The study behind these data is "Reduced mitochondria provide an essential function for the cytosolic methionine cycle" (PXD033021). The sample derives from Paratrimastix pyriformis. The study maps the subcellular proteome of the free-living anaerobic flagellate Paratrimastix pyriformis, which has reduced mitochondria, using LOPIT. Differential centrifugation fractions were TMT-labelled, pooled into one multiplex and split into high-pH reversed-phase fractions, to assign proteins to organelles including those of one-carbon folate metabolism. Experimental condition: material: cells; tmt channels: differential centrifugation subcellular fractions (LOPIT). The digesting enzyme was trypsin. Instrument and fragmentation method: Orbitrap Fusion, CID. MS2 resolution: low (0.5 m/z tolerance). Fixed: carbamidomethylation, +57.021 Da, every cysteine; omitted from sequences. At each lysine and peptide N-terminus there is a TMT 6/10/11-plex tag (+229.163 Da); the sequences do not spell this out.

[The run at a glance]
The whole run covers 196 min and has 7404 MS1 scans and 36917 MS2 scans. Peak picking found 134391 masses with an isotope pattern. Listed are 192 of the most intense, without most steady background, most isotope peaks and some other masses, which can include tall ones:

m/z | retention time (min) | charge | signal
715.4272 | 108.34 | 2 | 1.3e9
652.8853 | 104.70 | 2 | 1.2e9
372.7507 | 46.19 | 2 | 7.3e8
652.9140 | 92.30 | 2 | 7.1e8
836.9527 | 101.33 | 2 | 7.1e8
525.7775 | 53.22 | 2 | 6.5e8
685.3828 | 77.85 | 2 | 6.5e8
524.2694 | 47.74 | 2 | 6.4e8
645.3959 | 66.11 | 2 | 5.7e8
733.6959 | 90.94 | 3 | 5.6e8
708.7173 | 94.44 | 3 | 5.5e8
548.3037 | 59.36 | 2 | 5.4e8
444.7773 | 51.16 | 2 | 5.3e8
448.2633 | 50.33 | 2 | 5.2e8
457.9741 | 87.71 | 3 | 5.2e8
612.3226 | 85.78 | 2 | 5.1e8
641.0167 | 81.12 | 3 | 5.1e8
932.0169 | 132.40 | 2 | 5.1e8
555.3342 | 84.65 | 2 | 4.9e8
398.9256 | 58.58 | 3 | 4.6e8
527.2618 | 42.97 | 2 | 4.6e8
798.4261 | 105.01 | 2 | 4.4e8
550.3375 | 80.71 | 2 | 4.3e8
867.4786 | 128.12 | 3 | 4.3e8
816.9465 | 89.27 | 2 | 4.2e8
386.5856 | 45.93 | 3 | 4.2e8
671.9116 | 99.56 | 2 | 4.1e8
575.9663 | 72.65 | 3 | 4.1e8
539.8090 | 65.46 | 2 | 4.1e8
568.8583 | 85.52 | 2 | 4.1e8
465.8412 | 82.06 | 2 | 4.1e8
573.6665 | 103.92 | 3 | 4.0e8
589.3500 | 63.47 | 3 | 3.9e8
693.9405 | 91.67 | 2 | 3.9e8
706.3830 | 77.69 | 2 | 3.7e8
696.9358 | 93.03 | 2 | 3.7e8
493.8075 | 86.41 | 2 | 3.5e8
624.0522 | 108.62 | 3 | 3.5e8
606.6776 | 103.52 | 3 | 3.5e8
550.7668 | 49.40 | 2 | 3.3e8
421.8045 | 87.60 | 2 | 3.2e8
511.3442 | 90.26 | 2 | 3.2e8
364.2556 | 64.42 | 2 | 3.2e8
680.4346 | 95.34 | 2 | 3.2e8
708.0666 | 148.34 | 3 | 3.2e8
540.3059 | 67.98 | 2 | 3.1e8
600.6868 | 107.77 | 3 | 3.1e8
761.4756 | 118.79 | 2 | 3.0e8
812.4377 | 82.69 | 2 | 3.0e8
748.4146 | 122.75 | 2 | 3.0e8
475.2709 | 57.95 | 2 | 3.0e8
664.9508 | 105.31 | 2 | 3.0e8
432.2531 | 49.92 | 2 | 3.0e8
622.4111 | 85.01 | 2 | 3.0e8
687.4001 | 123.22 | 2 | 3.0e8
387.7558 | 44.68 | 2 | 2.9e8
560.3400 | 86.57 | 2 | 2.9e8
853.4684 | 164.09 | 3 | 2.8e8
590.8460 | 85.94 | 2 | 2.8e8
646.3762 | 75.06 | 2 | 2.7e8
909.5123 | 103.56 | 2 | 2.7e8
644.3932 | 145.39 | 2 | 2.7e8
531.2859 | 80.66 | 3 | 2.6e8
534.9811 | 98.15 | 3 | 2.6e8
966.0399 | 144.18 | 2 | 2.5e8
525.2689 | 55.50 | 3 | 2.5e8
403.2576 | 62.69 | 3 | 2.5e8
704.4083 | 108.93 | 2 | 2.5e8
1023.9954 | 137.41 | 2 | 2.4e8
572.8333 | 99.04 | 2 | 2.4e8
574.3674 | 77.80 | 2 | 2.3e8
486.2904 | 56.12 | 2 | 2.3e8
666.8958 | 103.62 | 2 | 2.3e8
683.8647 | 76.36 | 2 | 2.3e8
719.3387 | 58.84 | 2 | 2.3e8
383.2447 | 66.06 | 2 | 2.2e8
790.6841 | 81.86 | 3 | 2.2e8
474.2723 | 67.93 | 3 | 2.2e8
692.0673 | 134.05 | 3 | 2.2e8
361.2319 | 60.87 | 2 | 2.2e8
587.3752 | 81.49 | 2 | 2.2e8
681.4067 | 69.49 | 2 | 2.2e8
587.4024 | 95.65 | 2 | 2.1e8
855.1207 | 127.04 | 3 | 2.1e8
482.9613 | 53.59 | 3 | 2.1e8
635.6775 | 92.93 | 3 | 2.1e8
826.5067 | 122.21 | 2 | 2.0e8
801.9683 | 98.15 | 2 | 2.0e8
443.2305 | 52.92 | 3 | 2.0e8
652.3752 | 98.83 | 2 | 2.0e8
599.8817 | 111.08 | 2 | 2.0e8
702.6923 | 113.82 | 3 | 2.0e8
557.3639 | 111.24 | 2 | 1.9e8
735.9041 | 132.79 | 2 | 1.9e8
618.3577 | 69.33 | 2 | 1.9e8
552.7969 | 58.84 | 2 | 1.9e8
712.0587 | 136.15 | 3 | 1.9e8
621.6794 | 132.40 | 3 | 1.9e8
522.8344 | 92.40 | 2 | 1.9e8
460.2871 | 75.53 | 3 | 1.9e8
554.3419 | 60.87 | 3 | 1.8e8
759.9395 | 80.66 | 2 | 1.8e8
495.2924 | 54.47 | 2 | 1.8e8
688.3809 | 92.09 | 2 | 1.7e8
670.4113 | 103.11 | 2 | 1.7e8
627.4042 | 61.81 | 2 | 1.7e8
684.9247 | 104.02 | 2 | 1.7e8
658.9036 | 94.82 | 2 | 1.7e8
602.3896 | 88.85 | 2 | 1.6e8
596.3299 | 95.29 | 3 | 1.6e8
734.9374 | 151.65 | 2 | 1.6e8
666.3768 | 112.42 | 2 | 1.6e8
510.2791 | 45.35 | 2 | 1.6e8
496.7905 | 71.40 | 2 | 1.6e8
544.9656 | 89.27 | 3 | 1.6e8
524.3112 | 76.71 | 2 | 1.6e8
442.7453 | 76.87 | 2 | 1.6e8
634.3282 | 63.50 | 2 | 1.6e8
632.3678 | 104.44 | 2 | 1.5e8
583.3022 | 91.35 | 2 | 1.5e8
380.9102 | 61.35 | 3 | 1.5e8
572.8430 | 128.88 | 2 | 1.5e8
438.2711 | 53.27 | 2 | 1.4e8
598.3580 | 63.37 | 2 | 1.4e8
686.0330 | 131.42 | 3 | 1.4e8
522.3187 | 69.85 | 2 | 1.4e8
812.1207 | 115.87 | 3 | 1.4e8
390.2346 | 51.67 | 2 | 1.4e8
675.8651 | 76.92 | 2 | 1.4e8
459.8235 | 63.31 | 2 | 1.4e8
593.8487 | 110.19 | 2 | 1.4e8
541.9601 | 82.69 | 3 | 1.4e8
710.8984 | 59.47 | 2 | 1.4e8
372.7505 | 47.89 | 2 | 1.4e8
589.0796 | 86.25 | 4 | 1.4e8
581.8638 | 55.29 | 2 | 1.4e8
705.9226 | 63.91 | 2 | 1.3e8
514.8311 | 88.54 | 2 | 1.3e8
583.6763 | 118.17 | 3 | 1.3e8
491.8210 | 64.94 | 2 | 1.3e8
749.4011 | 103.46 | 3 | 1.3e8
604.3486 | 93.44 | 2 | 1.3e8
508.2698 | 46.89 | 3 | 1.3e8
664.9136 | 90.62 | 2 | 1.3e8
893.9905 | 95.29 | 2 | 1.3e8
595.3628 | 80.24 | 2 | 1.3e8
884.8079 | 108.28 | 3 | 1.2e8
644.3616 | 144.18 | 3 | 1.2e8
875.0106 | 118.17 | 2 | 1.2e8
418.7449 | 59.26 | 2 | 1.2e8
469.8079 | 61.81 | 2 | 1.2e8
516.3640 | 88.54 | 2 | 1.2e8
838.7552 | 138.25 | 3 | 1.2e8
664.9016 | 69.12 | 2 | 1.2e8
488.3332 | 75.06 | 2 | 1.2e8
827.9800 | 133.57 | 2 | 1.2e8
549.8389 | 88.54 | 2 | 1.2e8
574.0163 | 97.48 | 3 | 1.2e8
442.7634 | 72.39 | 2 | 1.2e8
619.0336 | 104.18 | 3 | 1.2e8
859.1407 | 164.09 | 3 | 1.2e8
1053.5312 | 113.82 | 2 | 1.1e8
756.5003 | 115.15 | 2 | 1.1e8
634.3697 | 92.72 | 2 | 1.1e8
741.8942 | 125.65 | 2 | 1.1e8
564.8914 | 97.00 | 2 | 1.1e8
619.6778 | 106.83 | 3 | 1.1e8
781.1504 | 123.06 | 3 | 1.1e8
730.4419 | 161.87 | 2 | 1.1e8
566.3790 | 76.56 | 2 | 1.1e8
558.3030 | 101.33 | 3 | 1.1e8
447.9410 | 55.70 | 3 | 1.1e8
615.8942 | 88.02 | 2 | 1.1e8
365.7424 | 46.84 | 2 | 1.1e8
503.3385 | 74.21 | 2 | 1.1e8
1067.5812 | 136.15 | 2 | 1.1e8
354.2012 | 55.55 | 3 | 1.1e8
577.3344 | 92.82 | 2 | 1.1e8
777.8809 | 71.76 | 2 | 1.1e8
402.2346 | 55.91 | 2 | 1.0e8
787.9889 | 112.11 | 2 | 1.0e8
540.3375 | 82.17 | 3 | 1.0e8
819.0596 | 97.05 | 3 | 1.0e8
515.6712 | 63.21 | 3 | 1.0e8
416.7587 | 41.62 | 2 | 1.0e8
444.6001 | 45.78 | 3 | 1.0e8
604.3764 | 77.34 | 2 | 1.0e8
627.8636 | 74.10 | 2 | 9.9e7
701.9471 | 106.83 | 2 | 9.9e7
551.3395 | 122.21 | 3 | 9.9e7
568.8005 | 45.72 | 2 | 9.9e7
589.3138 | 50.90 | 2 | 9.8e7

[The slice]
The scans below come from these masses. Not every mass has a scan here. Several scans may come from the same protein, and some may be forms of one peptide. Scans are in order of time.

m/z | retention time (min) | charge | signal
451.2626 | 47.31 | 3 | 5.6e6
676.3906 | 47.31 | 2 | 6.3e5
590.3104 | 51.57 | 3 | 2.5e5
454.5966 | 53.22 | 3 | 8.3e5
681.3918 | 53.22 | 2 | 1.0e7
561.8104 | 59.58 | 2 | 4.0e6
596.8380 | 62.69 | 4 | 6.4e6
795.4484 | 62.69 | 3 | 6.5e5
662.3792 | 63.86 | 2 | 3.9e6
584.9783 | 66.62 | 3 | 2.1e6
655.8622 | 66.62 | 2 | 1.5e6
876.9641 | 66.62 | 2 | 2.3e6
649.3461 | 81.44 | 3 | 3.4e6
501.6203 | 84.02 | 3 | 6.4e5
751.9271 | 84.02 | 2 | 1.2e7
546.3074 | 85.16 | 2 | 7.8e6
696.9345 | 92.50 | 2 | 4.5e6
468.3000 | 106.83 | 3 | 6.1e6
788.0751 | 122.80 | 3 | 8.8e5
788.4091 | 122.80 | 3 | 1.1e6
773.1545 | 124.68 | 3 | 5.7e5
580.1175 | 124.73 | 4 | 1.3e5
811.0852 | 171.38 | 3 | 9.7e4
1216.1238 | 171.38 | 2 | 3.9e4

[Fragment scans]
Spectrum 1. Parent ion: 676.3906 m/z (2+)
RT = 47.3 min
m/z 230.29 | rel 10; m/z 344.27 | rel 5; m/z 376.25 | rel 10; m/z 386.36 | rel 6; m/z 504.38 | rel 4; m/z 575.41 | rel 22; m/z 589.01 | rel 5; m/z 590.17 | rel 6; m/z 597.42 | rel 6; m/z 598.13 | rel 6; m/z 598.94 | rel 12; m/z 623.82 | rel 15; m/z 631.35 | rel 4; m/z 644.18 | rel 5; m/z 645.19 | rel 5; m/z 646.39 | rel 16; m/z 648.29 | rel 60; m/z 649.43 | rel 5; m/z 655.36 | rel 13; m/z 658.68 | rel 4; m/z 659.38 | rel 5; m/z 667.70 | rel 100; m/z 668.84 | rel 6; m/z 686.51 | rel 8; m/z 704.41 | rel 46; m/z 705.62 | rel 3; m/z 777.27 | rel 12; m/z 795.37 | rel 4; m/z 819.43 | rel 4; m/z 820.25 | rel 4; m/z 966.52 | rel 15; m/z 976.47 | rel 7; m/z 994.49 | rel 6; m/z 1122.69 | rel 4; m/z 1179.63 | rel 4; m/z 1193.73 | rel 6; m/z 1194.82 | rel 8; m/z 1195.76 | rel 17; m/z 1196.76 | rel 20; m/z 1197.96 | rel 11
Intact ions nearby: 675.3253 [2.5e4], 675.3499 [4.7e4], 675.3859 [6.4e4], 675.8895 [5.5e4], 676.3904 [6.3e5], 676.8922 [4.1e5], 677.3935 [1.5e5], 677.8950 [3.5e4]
Putative peptide: RFDEAQK - 99%
Protein: Hsp70-Hsp90 organizing protein 2 (PAPYR_10873, A0ABQ8U510)
Fragment annotation: {"precursor-H2O++": 667.70, "b3": 648.29, "y4": 704.41, "y3": 575.41, "y6": 966.52, "b4": 777.27, "y1": 376.25, "b6": 976.47, "b1": 386.36, "b3 M+1": 649.43, "y5": 819.43, "b3-NH3": 631.35, "y2": 504.38}

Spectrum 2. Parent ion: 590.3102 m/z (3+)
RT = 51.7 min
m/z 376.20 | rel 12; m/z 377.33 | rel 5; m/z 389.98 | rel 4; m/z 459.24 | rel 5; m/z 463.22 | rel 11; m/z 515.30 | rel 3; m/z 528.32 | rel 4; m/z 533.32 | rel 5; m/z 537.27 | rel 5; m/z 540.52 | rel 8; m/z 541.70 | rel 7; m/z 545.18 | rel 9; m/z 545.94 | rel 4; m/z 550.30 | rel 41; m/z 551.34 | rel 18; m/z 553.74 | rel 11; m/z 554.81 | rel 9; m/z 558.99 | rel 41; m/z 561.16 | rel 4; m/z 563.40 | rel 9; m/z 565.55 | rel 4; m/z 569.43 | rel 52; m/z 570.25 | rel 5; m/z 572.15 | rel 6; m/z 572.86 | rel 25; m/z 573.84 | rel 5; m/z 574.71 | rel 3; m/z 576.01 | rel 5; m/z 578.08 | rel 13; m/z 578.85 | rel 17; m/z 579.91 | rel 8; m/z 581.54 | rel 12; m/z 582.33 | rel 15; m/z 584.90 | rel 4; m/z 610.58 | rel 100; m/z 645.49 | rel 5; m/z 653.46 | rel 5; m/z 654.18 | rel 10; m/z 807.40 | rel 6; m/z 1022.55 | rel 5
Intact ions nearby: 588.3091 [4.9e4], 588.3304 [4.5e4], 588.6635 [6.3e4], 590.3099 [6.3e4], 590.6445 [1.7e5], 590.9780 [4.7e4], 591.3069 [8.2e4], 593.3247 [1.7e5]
Putative peptide: QTEQM(ox)ENISSK - 90%
Protein: t-SNARE coiled-coil homology domain-containing protein (PAPYR_6142, A0ABQ8UIF0)
Fragment annotation: {"b8++": 610.58, "y3": 550.30, "y3 M+1": 551.34, "y8-H2O++": 582.33, "y1": 376.20, "y2": 463.22, "b7++": 553.74, "b9++": 654.18, "b7-H2O++ or b7-NH3++": 545.18, "b2": 459.24, "y3-NH3": 533.32}

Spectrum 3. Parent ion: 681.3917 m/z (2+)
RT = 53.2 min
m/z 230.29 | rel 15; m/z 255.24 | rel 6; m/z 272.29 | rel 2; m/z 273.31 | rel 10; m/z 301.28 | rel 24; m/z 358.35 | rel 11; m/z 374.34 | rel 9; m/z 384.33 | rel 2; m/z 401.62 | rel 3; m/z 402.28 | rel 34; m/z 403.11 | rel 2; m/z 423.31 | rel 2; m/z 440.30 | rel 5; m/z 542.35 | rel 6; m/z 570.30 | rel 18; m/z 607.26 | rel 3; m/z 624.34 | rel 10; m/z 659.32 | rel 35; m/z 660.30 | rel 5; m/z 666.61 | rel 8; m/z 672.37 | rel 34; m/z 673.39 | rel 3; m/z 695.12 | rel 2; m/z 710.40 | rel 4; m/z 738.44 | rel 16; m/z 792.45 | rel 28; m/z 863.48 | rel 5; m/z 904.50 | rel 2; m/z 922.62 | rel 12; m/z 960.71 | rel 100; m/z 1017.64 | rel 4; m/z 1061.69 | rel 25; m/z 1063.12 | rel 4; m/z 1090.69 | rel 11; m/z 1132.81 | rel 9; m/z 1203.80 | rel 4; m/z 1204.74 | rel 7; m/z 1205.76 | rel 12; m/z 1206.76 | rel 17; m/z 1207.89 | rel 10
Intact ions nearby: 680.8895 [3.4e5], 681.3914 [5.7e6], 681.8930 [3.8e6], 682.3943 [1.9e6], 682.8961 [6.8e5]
Putative peptide: ATPAPAPSPAPR - 99%
Protein: Hsp70-Hsp90 organizing protein 2 (PAPYR_10873, A0ABQ8U510)
Fragment annotation: {"y10": 960.71, "precursor-H2O++": 672.37, "b2": 402.28, "y8": 792.45, "y11": 1061.69, "b1": 301.28, "b4": 570.30, "b6": 738.44, "b8": 922.62, "b10": 1090.69, "a1": 273.31, "y6": 624.34, "a2": 374.34, "y2-NH3": 255.24, "a4": 542.35, "y4": 440.30, "y9": 863.48, "a6": 710.40, "y6-NH3": 607.26, "b2-H2O": 384.33, "y2": 272.29, "b8-H2O": 904.50, "b2 M+1": 403.11}

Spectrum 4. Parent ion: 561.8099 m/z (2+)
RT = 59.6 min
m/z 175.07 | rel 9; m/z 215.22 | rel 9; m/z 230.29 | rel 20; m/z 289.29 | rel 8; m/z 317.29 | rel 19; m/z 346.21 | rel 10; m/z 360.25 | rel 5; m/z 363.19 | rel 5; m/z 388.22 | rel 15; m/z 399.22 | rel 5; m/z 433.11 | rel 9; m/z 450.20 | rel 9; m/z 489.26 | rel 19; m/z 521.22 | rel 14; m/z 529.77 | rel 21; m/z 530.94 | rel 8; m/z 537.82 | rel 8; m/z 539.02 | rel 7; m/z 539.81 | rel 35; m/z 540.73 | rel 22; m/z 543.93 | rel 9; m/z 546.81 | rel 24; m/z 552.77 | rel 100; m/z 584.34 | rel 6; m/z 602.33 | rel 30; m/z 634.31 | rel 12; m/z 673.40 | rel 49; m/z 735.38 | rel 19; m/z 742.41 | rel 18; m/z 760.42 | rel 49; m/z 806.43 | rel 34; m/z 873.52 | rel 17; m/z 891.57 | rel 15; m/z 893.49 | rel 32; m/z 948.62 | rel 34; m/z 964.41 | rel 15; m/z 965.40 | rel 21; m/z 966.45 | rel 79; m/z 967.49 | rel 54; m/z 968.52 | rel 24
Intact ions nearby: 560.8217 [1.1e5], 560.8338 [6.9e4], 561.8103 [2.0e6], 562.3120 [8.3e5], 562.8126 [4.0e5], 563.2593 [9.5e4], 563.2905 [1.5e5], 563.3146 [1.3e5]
Putative peptide: SATLASMGR - 99%
Protein: Hsp70-Hsp90 organizing protein 2 (PAPYR_10873, A0ABQ8U510)
Fragment annotation: {"precursor-H2O++": 552.77, "b5": 673.40, "b6": 760.42, "b8": 948.62, "y8": 806.43, "b4": 602.33, "b1": 317.29, "y7": 735.38, "b3": 489.26, "b6-H2O": 742.41, "b7-H2O": 873.52, "b7": 891.57, "b2": 388.22, "y5": 521.22, "y6": 634.31, "y3-NH3": 346.21, "y1": 175.07, "y4": 450.20, "y4-NH3": 433.11, "a1": 289.29, "b4-H2O": 584.34, "a2": 360.25, "y3": 363.19}

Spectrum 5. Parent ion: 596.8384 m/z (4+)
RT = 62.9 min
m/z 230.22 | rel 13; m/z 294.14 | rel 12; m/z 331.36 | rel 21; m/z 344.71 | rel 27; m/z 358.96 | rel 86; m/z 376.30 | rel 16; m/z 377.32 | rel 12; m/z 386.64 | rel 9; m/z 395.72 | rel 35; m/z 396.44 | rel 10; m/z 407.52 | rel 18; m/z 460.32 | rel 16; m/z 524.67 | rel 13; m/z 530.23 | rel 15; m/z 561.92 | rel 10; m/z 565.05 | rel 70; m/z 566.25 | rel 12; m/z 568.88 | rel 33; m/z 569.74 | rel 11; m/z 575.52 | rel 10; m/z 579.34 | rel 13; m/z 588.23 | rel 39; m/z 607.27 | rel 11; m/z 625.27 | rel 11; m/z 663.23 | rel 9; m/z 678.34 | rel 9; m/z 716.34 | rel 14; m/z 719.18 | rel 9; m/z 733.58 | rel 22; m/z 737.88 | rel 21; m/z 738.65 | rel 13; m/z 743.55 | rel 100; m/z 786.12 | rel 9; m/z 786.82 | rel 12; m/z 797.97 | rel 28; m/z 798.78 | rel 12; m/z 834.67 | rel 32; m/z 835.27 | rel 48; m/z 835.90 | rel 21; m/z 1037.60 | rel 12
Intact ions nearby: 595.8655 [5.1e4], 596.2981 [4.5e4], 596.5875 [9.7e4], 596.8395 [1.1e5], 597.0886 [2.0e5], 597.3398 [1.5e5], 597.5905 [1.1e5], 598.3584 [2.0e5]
Putative peptide: KEPPPELSEEEREK - 99%
Protein: Hsp70-Hsp90 organizing protein 2 (PAPYR_10873, A0ABQ8U510)
Fragment annotation: {"b2++": 358.96, "y12++": 835.27, "y4++": 395.72, "b10++": 797.97, "b9++": 733.58, "y10++": 737.88, "y3++": 331.36, "b3++": 407.52, "y5++ or y9+++": 460.32, "y1": 376.30, "b2": 716.34, "y11+++ or y6++": 524.67, "b1++": 294.14, "y11++": 786.82, "b7++ or y8++": 625.27}

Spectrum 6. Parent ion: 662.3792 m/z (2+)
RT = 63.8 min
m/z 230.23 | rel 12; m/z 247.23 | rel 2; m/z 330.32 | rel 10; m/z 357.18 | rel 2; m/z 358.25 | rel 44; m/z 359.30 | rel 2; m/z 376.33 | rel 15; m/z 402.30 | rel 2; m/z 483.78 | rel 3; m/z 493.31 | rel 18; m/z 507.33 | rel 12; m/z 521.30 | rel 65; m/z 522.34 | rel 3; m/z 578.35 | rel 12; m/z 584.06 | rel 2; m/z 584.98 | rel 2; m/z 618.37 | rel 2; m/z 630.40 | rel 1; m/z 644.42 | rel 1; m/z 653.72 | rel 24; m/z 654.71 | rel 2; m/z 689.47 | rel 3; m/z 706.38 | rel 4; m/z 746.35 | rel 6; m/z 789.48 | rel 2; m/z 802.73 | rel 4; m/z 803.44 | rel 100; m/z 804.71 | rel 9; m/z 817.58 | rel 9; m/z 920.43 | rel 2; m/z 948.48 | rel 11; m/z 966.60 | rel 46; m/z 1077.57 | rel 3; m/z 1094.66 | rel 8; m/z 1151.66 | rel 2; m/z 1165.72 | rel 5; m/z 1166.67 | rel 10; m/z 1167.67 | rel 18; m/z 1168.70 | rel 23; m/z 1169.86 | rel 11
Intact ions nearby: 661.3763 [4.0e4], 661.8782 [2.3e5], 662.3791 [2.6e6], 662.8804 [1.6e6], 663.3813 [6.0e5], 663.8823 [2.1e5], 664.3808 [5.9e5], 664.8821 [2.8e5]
Putative peptide: QYPQAMK - 99%
Protein: Hsp70-Hsp90 organizing protein 2 (PAPYR_10873, A0ABQ8U510)
Fragment annotation: {"y5": 803.44, "b2": 521.30, "y6": 966.60, "b1": 358.25, "precursor-H2O++": 653.72, "a2": 493.31, "y1": 376.33, "y3": 578.35, "y2": 507.33, "b6": 948.48, "a1": 330.32, "b5": 817.58, "b4": 746.35, "y4": 706.38, "y6++": 483.78, "y4-NH3": 689.47, "b2 M+1": 522.34, "b3": 618.37}

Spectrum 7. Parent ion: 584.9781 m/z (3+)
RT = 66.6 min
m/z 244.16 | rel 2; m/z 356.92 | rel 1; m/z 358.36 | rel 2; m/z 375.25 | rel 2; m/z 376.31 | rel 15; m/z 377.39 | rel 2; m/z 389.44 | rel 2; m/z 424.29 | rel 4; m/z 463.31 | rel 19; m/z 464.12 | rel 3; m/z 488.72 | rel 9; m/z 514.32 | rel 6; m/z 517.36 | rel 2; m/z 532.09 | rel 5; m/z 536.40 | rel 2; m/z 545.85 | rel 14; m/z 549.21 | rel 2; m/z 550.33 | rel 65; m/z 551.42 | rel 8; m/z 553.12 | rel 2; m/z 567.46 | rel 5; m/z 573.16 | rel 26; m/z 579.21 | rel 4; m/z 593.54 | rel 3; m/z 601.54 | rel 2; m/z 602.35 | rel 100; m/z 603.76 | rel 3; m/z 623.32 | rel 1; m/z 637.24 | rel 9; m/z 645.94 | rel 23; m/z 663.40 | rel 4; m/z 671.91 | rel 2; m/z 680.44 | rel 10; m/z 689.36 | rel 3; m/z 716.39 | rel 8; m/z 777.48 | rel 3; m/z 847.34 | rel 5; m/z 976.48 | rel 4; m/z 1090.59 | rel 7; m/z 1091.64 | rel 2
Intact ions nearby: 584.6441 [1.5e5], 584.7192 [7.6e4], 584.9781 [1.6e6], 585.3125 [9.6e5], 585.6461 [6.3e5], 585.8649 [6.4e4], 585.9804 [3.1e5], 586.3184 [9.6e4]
Against scan 2, the neutral mass is about 16.00 Da lighter. Recurring here: scan 2's y1, y2 and y3. Shifted by that mass, divided by the ion's charge: scan 2's b7++ to 545.85, b8++ to 602.35, b9++ to 645.94.
Putative peptide: QTEQMENISSK - 99%
Protein: t-SNARE coiled-coil homology domain-containing protein (PAPYR_6142, A0ABQ8UIF0)
Fragment annotation: {"b8++": 602.35, "y3": 550.33, "b9++": 645.94, "y2": 463.31, "y1": 376.31, "b7++": 545.85, "b10-H2O++": 680.44, "b6++": 488.72, "b9-H2O++ or b9-NH3++": 637.24, "b4": 716.39, "y3 M+1": 551.42, "b7": 1090.59, "b5": 847.34, "b6": 976.48, "precursor-H2O+++": 579.21, "y4": 663.40, "b5++": 424.29, "y5": 777.48, "y2 M+1": 464.12, "b8-H2O++": 593.54, "b7 M+1": 1091.64, "y1 M+1": 377.39}

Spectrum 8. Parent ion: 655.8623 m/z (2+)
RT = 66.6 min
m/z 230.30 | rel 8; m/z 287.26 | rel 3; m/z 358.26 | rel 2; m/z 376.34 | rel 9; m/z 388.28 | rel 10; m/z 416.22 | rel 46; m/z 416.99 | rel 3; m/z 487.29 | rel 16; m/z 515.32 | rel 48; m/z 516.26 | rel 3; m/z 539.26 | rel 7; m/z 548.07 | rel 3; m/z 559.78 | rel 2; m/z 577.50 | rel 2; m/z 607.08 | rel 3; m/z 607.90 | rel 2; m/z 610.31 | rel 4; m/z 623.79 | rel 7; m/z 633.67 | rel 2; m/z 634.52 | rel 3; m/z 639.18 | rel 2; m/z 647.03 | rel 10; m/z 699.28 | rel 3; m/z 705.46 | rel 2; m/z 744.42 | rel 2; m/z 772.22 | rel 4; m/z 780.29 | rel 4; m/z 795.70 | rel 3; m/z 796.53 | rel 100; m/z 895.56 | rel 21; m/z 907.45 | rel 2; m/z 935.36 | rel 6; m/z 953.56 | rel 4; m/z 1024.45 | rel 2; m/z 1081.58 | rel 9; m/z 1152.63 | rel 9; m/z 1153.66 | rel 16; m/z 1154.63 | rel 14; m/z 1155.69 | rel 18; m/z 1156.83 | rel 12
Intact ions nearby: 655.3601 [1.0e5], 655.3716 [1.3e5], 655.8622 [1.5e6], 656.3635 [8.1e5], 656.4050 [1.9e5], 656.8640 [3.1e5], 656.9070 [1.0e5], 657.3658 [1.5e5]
Putative peptide: GEVPCYK - 99%
Protein: HIT family protein 1 (PAPYR_8723, A0ABQ8UCT7)
Fragment annotation: {"y4": 796.53, "b3": 515.32, "b2": 416.22, "y5": 895.56, "a3": 487.29, "precursor-H2O++": 647.03, "a2": 388.28, "y1": 376.34, "y2": 539.26, "b6": 935.36, "b5": 772.22, "y3": 699.28, "b1": 287.26, "b3 M+1": 516.26, "y1-H2O": 358.26}

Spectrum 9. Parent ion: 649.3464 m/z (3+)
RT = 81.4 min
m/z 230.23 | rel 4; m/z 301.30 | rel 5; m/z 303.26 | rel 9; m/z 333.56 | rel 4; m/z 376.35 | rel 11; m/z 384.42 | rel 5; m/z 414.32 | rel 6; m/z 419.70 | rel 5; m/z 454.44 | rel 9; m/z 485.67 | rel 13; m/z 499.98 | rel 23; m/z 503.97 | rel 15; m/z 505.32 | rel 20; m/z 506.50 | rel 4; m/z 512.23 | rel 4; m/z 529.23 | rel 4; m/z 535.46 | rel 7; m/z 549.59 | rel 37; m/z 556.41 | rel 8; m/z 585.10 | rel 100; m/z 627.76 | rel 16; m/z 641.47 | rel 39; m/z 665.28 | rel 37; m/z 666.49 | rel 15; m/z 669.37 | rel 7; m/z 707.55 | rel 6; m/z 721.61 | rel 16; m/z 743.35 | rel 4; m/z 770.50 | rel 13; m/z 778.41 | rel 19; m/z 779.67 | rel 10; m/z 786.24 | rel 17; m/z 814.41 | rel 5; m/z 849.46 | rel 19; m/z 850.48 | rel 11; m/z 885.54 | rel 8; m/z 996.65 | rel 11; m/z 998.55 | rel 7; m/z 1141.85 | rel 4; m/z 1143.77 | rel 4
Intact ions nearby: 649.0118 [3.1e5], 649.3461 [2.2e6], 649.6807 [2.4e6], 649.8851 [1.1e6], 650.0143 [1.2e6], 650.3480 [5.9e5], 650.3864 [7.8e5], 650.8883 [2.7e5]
Putative peptide: TAHLDACVALCEK - 99%
Protein: Hsp70-Hsp90 organizing protein 2 (PAPYR_10873, A0ABQ8U510)
Fragment annotation: {"b9++": 585.10, "b10++": 641.47, "y3": 665.28, "b8++": 549.59, "b7++": 499.98, "y2": 505.32, "y5": 849.46, "y4": 778.41, "b12++": 786.24, "b11++": 721.61, "y5 M+1": 850.48, "y1": 376.35, "a1": 303.26, "b7": 998.55, "b6++": 419.70, "y2 M+1": 506.50}

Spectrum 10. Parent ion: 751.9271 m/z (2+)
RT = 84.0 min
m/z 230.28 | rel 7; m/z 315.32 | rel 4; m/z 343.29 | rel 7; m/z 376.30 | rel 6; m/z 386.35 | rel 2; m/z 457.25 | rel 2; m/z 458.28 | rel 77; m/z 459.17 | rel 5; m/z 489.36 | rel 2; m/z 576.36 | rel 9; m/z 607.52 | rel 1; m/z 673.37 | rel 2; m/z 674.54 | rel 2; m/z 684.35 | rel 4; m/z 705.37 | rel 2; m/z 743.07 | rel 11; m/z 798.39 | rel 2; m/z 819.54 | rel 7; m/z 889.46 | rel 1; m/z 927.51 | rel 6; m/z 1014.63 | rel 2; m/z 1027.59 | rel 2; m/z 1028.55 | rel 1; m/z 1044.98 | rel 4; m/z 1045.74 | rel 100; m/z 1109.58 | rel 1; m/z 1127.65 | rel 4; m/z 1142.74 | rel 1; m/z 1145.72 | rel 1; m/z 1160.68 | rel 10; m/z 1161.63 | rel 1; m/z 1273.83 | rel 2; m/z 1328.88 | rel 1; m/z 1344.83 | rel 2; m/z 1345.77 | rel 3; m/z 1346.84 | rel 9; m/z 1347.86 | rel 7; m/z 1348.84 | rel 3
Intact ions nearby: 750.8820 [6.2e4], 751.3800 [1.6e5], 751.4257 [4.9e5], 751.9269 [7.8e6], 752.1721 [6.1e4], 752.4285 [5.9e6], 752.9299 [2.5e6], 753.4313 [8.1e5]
Putative peptide: IDPENESLK - 99%
Protein: Hsp70-Hsp90 organizing protein 2 (PAPYR_10873, A0ABQ8U510)
Fragment annotation: {"y7": 1045.74, "b2": 458.28, "precursor-H2O++": 743.07, "y8": 1160.68, "y3": 576.36, "b1": 343.29, "y5": 819.54, "y1": 376.30, "b6": 927.51, "b2 M+1": 459.17, "b4": 684.35, "a1": 315.32, "b8": 1127.65, "y4": 705.37, "b7": 1014.63, "y2": 489.36, "y7-H2O": 1027.59, "b5": 798.39, "y8 M+1": 1161.63, "b8-H2O": 1109.58}

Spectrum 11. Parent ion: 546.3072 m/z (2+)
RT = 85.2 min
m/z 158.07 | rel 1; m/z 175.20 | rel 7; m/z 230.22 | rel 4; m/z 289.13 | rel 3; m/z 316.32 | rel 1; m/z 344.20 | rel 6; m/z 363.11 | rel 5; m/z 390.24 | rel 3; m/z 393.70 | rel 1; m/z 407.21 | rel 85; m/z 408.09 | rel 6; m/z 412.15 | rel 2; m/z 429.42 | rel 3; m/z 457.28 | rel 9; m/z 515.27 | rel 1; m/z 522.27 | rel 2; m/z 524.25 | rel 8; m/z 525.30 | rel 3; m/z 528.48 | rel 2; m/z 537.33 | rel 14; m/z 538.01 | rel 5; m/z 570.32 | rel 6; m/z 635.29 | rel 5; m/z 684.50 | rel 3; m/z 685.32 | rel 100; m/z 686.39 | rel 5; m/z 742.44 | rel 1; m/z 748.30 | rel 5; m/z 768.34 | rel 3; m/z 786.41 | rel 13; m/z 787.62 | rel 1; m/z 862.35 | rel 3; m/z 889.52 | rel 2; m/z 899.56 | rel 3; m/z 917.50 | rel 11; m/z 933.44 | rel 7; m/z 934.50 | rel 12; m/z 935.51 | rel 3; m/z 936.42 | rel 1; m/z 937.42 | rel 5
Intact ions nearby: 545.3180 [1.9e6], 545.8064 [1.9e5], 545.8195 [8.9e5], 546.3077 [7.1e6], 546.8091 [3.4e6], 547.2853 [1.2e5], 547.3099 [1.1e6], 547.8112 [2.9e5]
Putative peptide: NILDTMR - 99%
Protein: t-SNARE coiled-coil homology domain-containing protein (PAPYR_6142, A0ABQ8UIF0)
Fragment annotation: {"b4": 685.32, "y3": 407.21, "precursor-H2O++": 537.33, "b5": 786.41, "b6": 917.50, "b2": 457.28, "y1": 175.20, "b1": 344.20, "b3": 570.32, "y3 M+1": 408.09, "y5": 635.29, "b4 M+1": 686.39, "y6": 748.30, "y3-NH3": 390.24, "b5-H2O": 768.34, "b6-H2O": 899.56, "a2": 429.42, "y2-NH3": 289.13, "a6": 889.52, "y1-NH3": 158.07}

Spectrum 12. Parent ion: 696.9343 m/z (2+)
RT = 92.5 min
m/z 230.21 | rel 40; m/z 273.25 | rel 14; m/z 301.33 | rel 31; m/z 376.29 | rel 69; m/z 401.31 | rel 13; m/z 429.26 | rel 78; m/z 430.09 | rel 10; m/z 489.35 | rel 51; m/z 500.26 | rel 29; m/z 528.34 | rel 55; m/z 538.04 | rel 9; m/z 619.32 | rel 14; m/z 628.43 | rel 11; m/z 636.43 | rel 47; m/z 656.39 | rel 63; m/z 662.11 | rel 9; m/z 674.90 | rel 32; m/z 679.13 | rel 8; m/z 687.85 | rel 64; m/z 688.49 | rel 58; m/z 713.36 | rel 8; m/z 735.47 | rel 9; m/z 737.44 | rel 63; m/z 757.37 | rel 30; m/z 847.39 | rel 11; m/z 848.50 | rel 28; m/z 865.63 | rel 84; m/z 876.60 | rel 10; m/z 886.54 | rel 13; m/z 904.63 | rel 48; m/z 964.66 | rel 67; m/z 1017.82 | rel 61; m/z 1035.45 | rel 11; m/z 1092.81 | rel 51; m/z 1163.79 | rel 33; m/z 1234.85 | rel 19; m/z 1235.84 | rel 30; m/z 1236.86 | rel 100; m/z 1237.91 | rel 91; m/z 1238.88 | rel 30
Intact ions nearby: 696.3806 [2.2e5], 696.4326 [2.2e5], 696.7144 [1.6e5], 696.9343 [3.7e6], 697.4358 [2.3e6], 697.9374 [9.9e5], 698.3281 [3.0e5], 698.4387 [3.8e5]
Putative peptide: AQVQTFLK - 99%
Protein: Hsp70-Hsp90 organizing protein 2 (PAPYR_10873, A0ABQ8U510)
Fragment annotation: {"y5": 865.63, "b2": 429.26, "y1": 376.29, "y6": 964.66, "precursor-H2O++": 687.85, "b4": 656.39, "y4": 737.44, "b3": 528.34, "y7": 1092.81, "y2": 489.35, "b6": 904.63, "y3": 636.43, "b1": 301.33, "b5": 757.37, "a3": 500.26, "y5-NH3": 848.50, "a1": 273.25, "y3-NH3": 619.32, "b6-H2O": 886.54, "a2": 401.31, "a4": 628.43, "b2 M+1": 430.09, "a6": 876.60, "y7-H2O++": 538.04}

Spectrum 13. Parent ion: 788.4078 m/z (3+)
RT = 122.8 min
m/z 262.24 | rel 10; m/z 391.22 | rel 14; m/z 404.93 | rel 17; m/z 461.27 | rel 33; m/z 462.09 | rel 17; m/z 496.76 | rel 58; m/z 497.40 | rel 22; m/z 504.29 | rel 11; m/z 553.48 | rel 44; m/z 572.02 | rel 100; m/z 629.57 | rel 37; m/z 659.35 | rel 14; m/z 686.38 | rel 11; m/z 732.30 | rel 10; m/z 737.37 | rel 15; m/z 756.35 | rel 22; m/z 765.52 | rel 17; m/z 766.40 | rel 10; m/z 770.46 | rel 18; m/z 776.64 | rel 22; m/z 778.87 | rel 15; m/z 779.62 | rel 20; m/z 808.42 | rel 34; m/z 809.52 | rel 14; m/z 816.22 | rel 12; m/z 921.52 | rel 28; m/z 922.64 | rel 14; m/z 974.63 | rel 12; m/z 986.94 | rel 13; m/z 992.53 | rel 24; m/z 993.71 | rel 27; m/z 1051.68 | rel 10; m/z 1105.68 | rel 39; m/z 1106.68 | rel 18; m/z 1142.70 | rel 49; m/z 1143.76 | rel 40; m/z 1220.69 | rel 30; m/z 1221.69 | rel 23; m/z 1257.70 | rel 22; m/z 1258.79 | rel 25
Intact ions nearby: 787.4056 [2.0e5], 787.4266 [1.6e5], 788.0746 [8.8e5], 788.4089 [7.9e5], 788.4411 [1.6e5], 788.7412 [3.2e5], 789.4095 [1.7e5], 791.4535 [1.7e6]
Putative peptide: TYDQALAIDPANQDLLESR at M+1 - 90%; alternatively TYDQALAIDPAN(deam)QDLLESR - 5%
The extra dalton could be deamidation or an isotope peak.
Protein: Hsp70-Hsp90 organizing protein 2 (PAPYR_10873, A0ABQ8U510)
Fragment annotation (top candidate): {"y10++": 572.02, "y10": 1142.70, "b8++": 553.48, "y10 M+1": 1143.76, "b8": 1105.68, "y11++": 629.57, "b5": 808.42, "b6++": 461.27, "b9": 1220.69, "b6": 921.52, "b7": 992.53, "b9 M+1": 1221.69, "y11": 1257.70, "b8 M+1": 1106.68, "b5++": 404.93, "b4": 737.37, "y3": 391.22, "b10++": 659.35, "b6 M+1": 922.64, "b5 M+1": 809.52, "b16++": 986.94, "y8": 974.63, "b13++": 816.22, "y4": 504.29, "y6": 732.30, "y2": 262.24}

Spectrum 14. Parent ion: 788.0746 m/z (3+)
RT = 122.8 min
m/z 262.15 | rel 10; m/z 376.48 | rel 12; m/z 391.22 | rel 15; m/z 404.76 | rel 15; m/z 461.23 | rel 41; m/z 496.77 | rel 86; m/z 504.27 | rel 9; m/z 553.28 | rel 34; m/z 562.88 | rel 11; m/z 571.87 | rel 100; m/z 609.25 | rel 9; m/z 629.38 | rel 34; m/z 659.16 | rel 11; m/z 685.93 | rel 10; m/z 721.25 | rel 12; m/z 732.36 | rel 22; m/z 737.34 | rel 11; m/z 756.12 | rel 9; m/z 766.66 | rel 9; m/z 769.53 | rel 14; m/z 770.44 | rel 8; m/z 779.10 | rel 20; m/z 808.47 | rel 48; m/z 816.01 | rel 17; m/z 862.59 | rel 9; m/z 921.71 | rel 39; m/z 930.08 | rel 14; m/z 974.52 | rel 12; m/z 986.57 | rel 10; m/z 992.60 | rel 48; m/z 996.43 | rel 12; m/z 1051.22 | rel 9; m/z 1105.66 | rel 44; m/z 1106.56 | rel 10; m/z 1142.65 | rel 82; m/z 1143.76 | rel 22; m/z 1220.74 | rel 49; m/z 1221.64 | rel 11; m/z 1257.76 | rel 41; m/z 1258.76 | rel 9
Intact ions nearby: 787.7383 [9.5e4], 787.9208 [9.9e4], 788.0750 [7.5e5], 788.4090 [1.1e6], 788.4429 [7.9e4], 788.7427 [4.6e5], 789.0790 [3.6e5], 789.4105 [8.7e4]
Putative peptide: TYDQALAIDPANQDLLESR - 99%
Protein: Hsp70-Hsp90 organizing protein 2 (PAPYR_10873, A0ABQ8U510)
Fragment annotation: {"y10++": 571.87, "y10": 1142.65, "b9": 1220.74, "b7": 992.60, "b5": 808.47, "b8": 1105.66, "y11": 1257.76, "y11++": 629.38, "y10 M+1": 1143.76, "y6": 732.36, "b13++": 816.01, "y3": 391.22, "b5++": 404.76, "b15++": 930.08, "y8": 974.52, "y13++": 721.25, "b9 M+1": 1221.64, "b4": 737.34, "y10-H2O++": 562.88, "b16++": 986.57, "y12++ or b11-H2O++": 685.93, "b8 M+1": 1106.56, "y2": 262.15, "b17++": 1051.22, "y4": 504.27, "b3": 609.25, "y11 M+1": 1258.76}

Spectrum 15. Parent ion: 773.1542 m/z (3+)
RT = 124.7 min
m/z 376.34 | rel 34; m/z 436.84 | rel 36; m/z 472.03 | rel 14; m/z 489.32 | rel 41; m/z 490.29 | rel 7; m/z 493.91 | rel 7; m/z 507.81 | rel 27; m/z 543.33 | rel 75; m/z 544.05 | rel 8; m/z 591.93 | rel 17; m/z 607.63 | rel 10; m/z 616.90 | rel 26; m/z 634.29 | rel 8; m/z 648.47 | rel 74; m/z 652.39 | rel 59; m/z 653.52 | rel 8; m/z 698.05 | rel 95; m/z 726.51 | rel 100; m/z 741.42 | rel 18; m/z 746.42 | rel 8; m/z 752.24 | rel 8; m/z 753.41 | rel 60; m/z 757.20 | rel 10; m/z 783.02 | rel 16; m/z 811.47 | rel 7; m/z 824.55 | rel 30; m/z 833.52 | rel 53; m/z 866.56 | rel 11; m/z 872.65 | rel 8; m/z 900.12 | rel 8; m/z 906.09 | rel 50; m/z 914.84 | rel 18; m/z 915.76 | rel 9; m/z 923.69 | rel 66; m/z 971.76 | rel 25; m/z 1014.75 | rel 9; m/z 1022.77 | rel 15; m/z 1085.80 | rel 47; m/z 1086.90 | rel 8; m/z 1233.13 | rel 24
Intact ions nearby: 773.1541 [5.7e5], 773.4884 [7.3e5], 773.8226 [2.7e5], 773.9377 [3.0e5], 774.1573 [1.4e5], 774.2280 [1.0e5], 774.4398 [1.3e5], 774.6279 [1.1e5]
Putative peptide: KIGDAAAPLVGLTYIK - 99%
Protein: Hsp70-Hsp90 organizing protein 2 (PAPYR_10873, A0ABQ8U510)
Fragment annotation: {"b11++": 726.51, "b10++": 698.05, "b7++": 543.33, "b9++": 648.47, "y6": 923.69, "y4": 753.41, "y3": 652.39, "b13++": 833.52, "b14-H2O++": 906.09, "b7": 1085.80, "y2": 489.32, "b4++": 436.84, "y1": 376.34, "b13-H2O++": 824.55, "b6++": 507.81, "y9++": 616.90, "b15++": 971.76, "b8++": 591.93, "b12++": 783.02, "y7": 1022.77, "y5": 866.56, "b6": 1014.75, "b4": 872.65, "b7 M+1": 1086.90, "y3 M+1": 653.52, "y2 M+1": 490.29}

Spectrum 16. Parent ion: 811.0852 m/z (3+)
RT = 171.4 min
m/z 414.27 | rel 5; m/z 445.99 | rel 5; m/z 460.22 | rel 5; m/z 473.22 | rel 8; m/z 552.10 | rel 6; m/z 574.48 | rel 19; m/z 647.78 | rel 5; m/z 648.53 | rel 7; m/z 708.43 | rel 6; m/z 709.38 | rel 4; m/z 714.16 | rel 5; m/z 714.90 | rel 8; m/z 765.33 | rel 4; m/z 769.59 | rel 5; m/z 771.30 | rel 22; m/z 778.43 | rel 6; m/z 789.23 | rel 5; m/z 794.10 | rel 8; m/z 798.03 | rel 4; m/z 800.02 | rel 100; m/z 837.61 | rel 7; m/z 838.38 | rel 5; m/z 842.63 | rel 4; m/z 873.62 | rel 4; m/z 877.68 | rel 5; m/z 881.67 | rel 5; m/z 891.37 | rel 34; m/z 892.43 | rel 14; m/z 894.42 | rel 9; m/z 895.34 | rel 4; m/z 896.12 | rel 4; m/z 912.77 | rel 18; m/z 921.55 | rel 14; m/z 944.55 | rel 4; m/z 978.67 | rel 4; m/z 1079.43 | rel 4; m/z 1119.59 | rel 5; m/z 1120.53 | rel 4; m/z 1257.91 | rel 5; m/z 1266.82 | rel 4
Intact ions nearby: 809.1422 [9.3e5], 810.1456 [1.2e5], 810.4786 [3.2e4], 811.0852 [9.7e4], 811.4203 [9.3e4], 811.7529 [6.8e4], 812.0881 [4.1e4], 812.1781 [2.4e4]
Putative peptide: ALFFEGPSSFDLPIEFETR - 99%
Protein: Condensation domain-containing protein (PAPYR_10564, A0ABQ8U5N1)
Fragment annotation: {"y7": 891.37, "b12++": 771.30, "b9-H2O++": 574.48, "y7 M+1": 892.43, "b6": 894.42, "y6": 794.10, "b5": 837.61, "y4": 552.10, "b4": 708.43, "y9": 1119.59, "b2": 414.27, "y13++": 769.59, "y14++": 798.03, "y9 M+1": 1120.53, "b6 M+1": 895.34}

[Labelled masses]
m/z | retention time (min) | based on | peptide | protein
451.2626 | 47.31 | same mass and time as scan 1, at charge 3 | RFDEAQK | Hsp70-Hsp90 organizing protein 2 (A0ABQ8U510)
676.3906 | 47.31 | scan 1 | RFDEAQK | Hsp70-Hsp90 organizing protein 2 (A0ABQ8U510)
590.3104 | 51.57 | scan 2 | QTEQM(ox)ENISSK | t-SNARE coiled-coil homology domain-containing protein (A0ABQ8UIF0)
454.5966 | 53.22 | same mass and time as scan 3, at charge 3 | ATPAPAPSPAPR | Hsp70-Hsp90 organizing protein 2 (A0ABQ8U510)
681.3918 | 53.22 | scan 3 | ATPAPAPSPAPR | Hsp70-Hsp90 organizing protein 2 (A0ABQ8U510)
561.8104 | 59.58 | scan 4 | SATLASMGR | Hsp70-Hsp90 organizing protein 2 (A0ABQ8U510)
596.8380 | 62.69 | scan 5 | KEPPPELSEEEREK | Hsp70-Hsp90 organizing protein 2 (A0ABQ8U510)
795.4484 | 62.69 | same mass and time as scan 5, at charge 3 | KEPPPELSEEEREK | Hsp70-Hsp90 organizing protein 2 (A0ABQ8U510)
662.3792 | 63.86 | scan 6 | QYPQAMK | Hsp70-Hsp90 organizing protein 2 (A0ABQ8U510)
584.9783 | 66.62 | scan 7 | QTEQMENISSK | t-SNARE coiled-coil homology domain-containing protein (A0ABQ8UIF0)
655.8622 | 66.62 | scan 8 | GEVPCYK | HIT family protein 1 (A0ABQ8UCT7)
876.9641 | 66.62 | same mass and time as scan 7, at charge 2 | QTEQMENISSK | t-SNARE coiled-coil homology domain-containing protein (A0ABQ8UIF0)
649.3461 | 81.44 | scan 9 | TAHLDACVALCEK | Hsp70-Hsp90 organizing protein 2 (A0ABQ8U510)
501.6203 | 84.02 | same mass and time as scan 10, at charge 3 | IDPENESLK | Hsp70-Hsp90 organizing protein 2 (A0ABQ8U510)
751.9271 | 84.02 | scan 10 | IDPENESLK | Hsp70-Hsp90 organizing protein 2 (A0ABQ8U510)
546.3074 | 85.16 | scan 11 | NILDTMR | t-SNARE coiled-coil homology domain-containing protein (A0ABQ8UIF0)
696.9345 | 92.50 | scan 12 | AQVQTFLK | Hsp70-Hsp90 organizing protein 2 (A0ABQ8U510)
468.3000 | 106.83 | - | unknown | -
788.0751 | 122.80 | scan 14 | TYDQALAIDPANQDLLESR | Hsp70-Hsp90 organizing protein 2 (A0ABQ8U510)
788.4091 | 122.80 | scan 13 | TYDQALAIDPANQDLLESR at M+1 | Hsp70-Hsp90 organizing protein 2 (A0ABQ8U510)
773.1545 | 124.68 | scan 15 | KIGDAAAPLVGLTYIK | Hsp70-Hsp90 organizing protein 2 (A0ABQ8U510)
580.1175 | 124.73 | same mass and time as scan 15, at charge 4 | KIGDAAAPLVGLTYIK | Hsp70-Hsp90 organizing protein 2 (A0ABQ8U510)
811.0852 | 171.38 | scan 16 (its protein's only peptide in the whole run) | ALFFEGPSSFDLPIEFETR | Condensation domain-containing protein (A0ABQ8U5N1) (rests on one peptide)
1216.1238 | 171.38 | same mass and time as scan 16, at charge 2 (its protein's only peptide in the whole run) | ALFFEGPSSFDLPIEFETR | Condensation domain-containing protein (A0ABQ8U5N1) (rests on one peptide)

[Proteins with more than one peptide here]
- Scans 1, 3, 4, 5, 6, 9, 10, 12, 13, 14 and 15: 10 peptides of Hsp70-Hsp90 organizing protein 2 (PAPYR_10873, A0ABQ8U510). These scans cover residues 45-53, 87-93, 101-109, 135-150, 414-425, 436-449, 504-516 and 667-700 of its 780 residues.
- Scans 2, 7 and 11: 2 peptides of t-SNARE coiled-coil homology domain-containing protein (PAPYR_6142, A0ABQ8UIF0). These scans cover residues 56-62 and 197-207 of its 278 residues.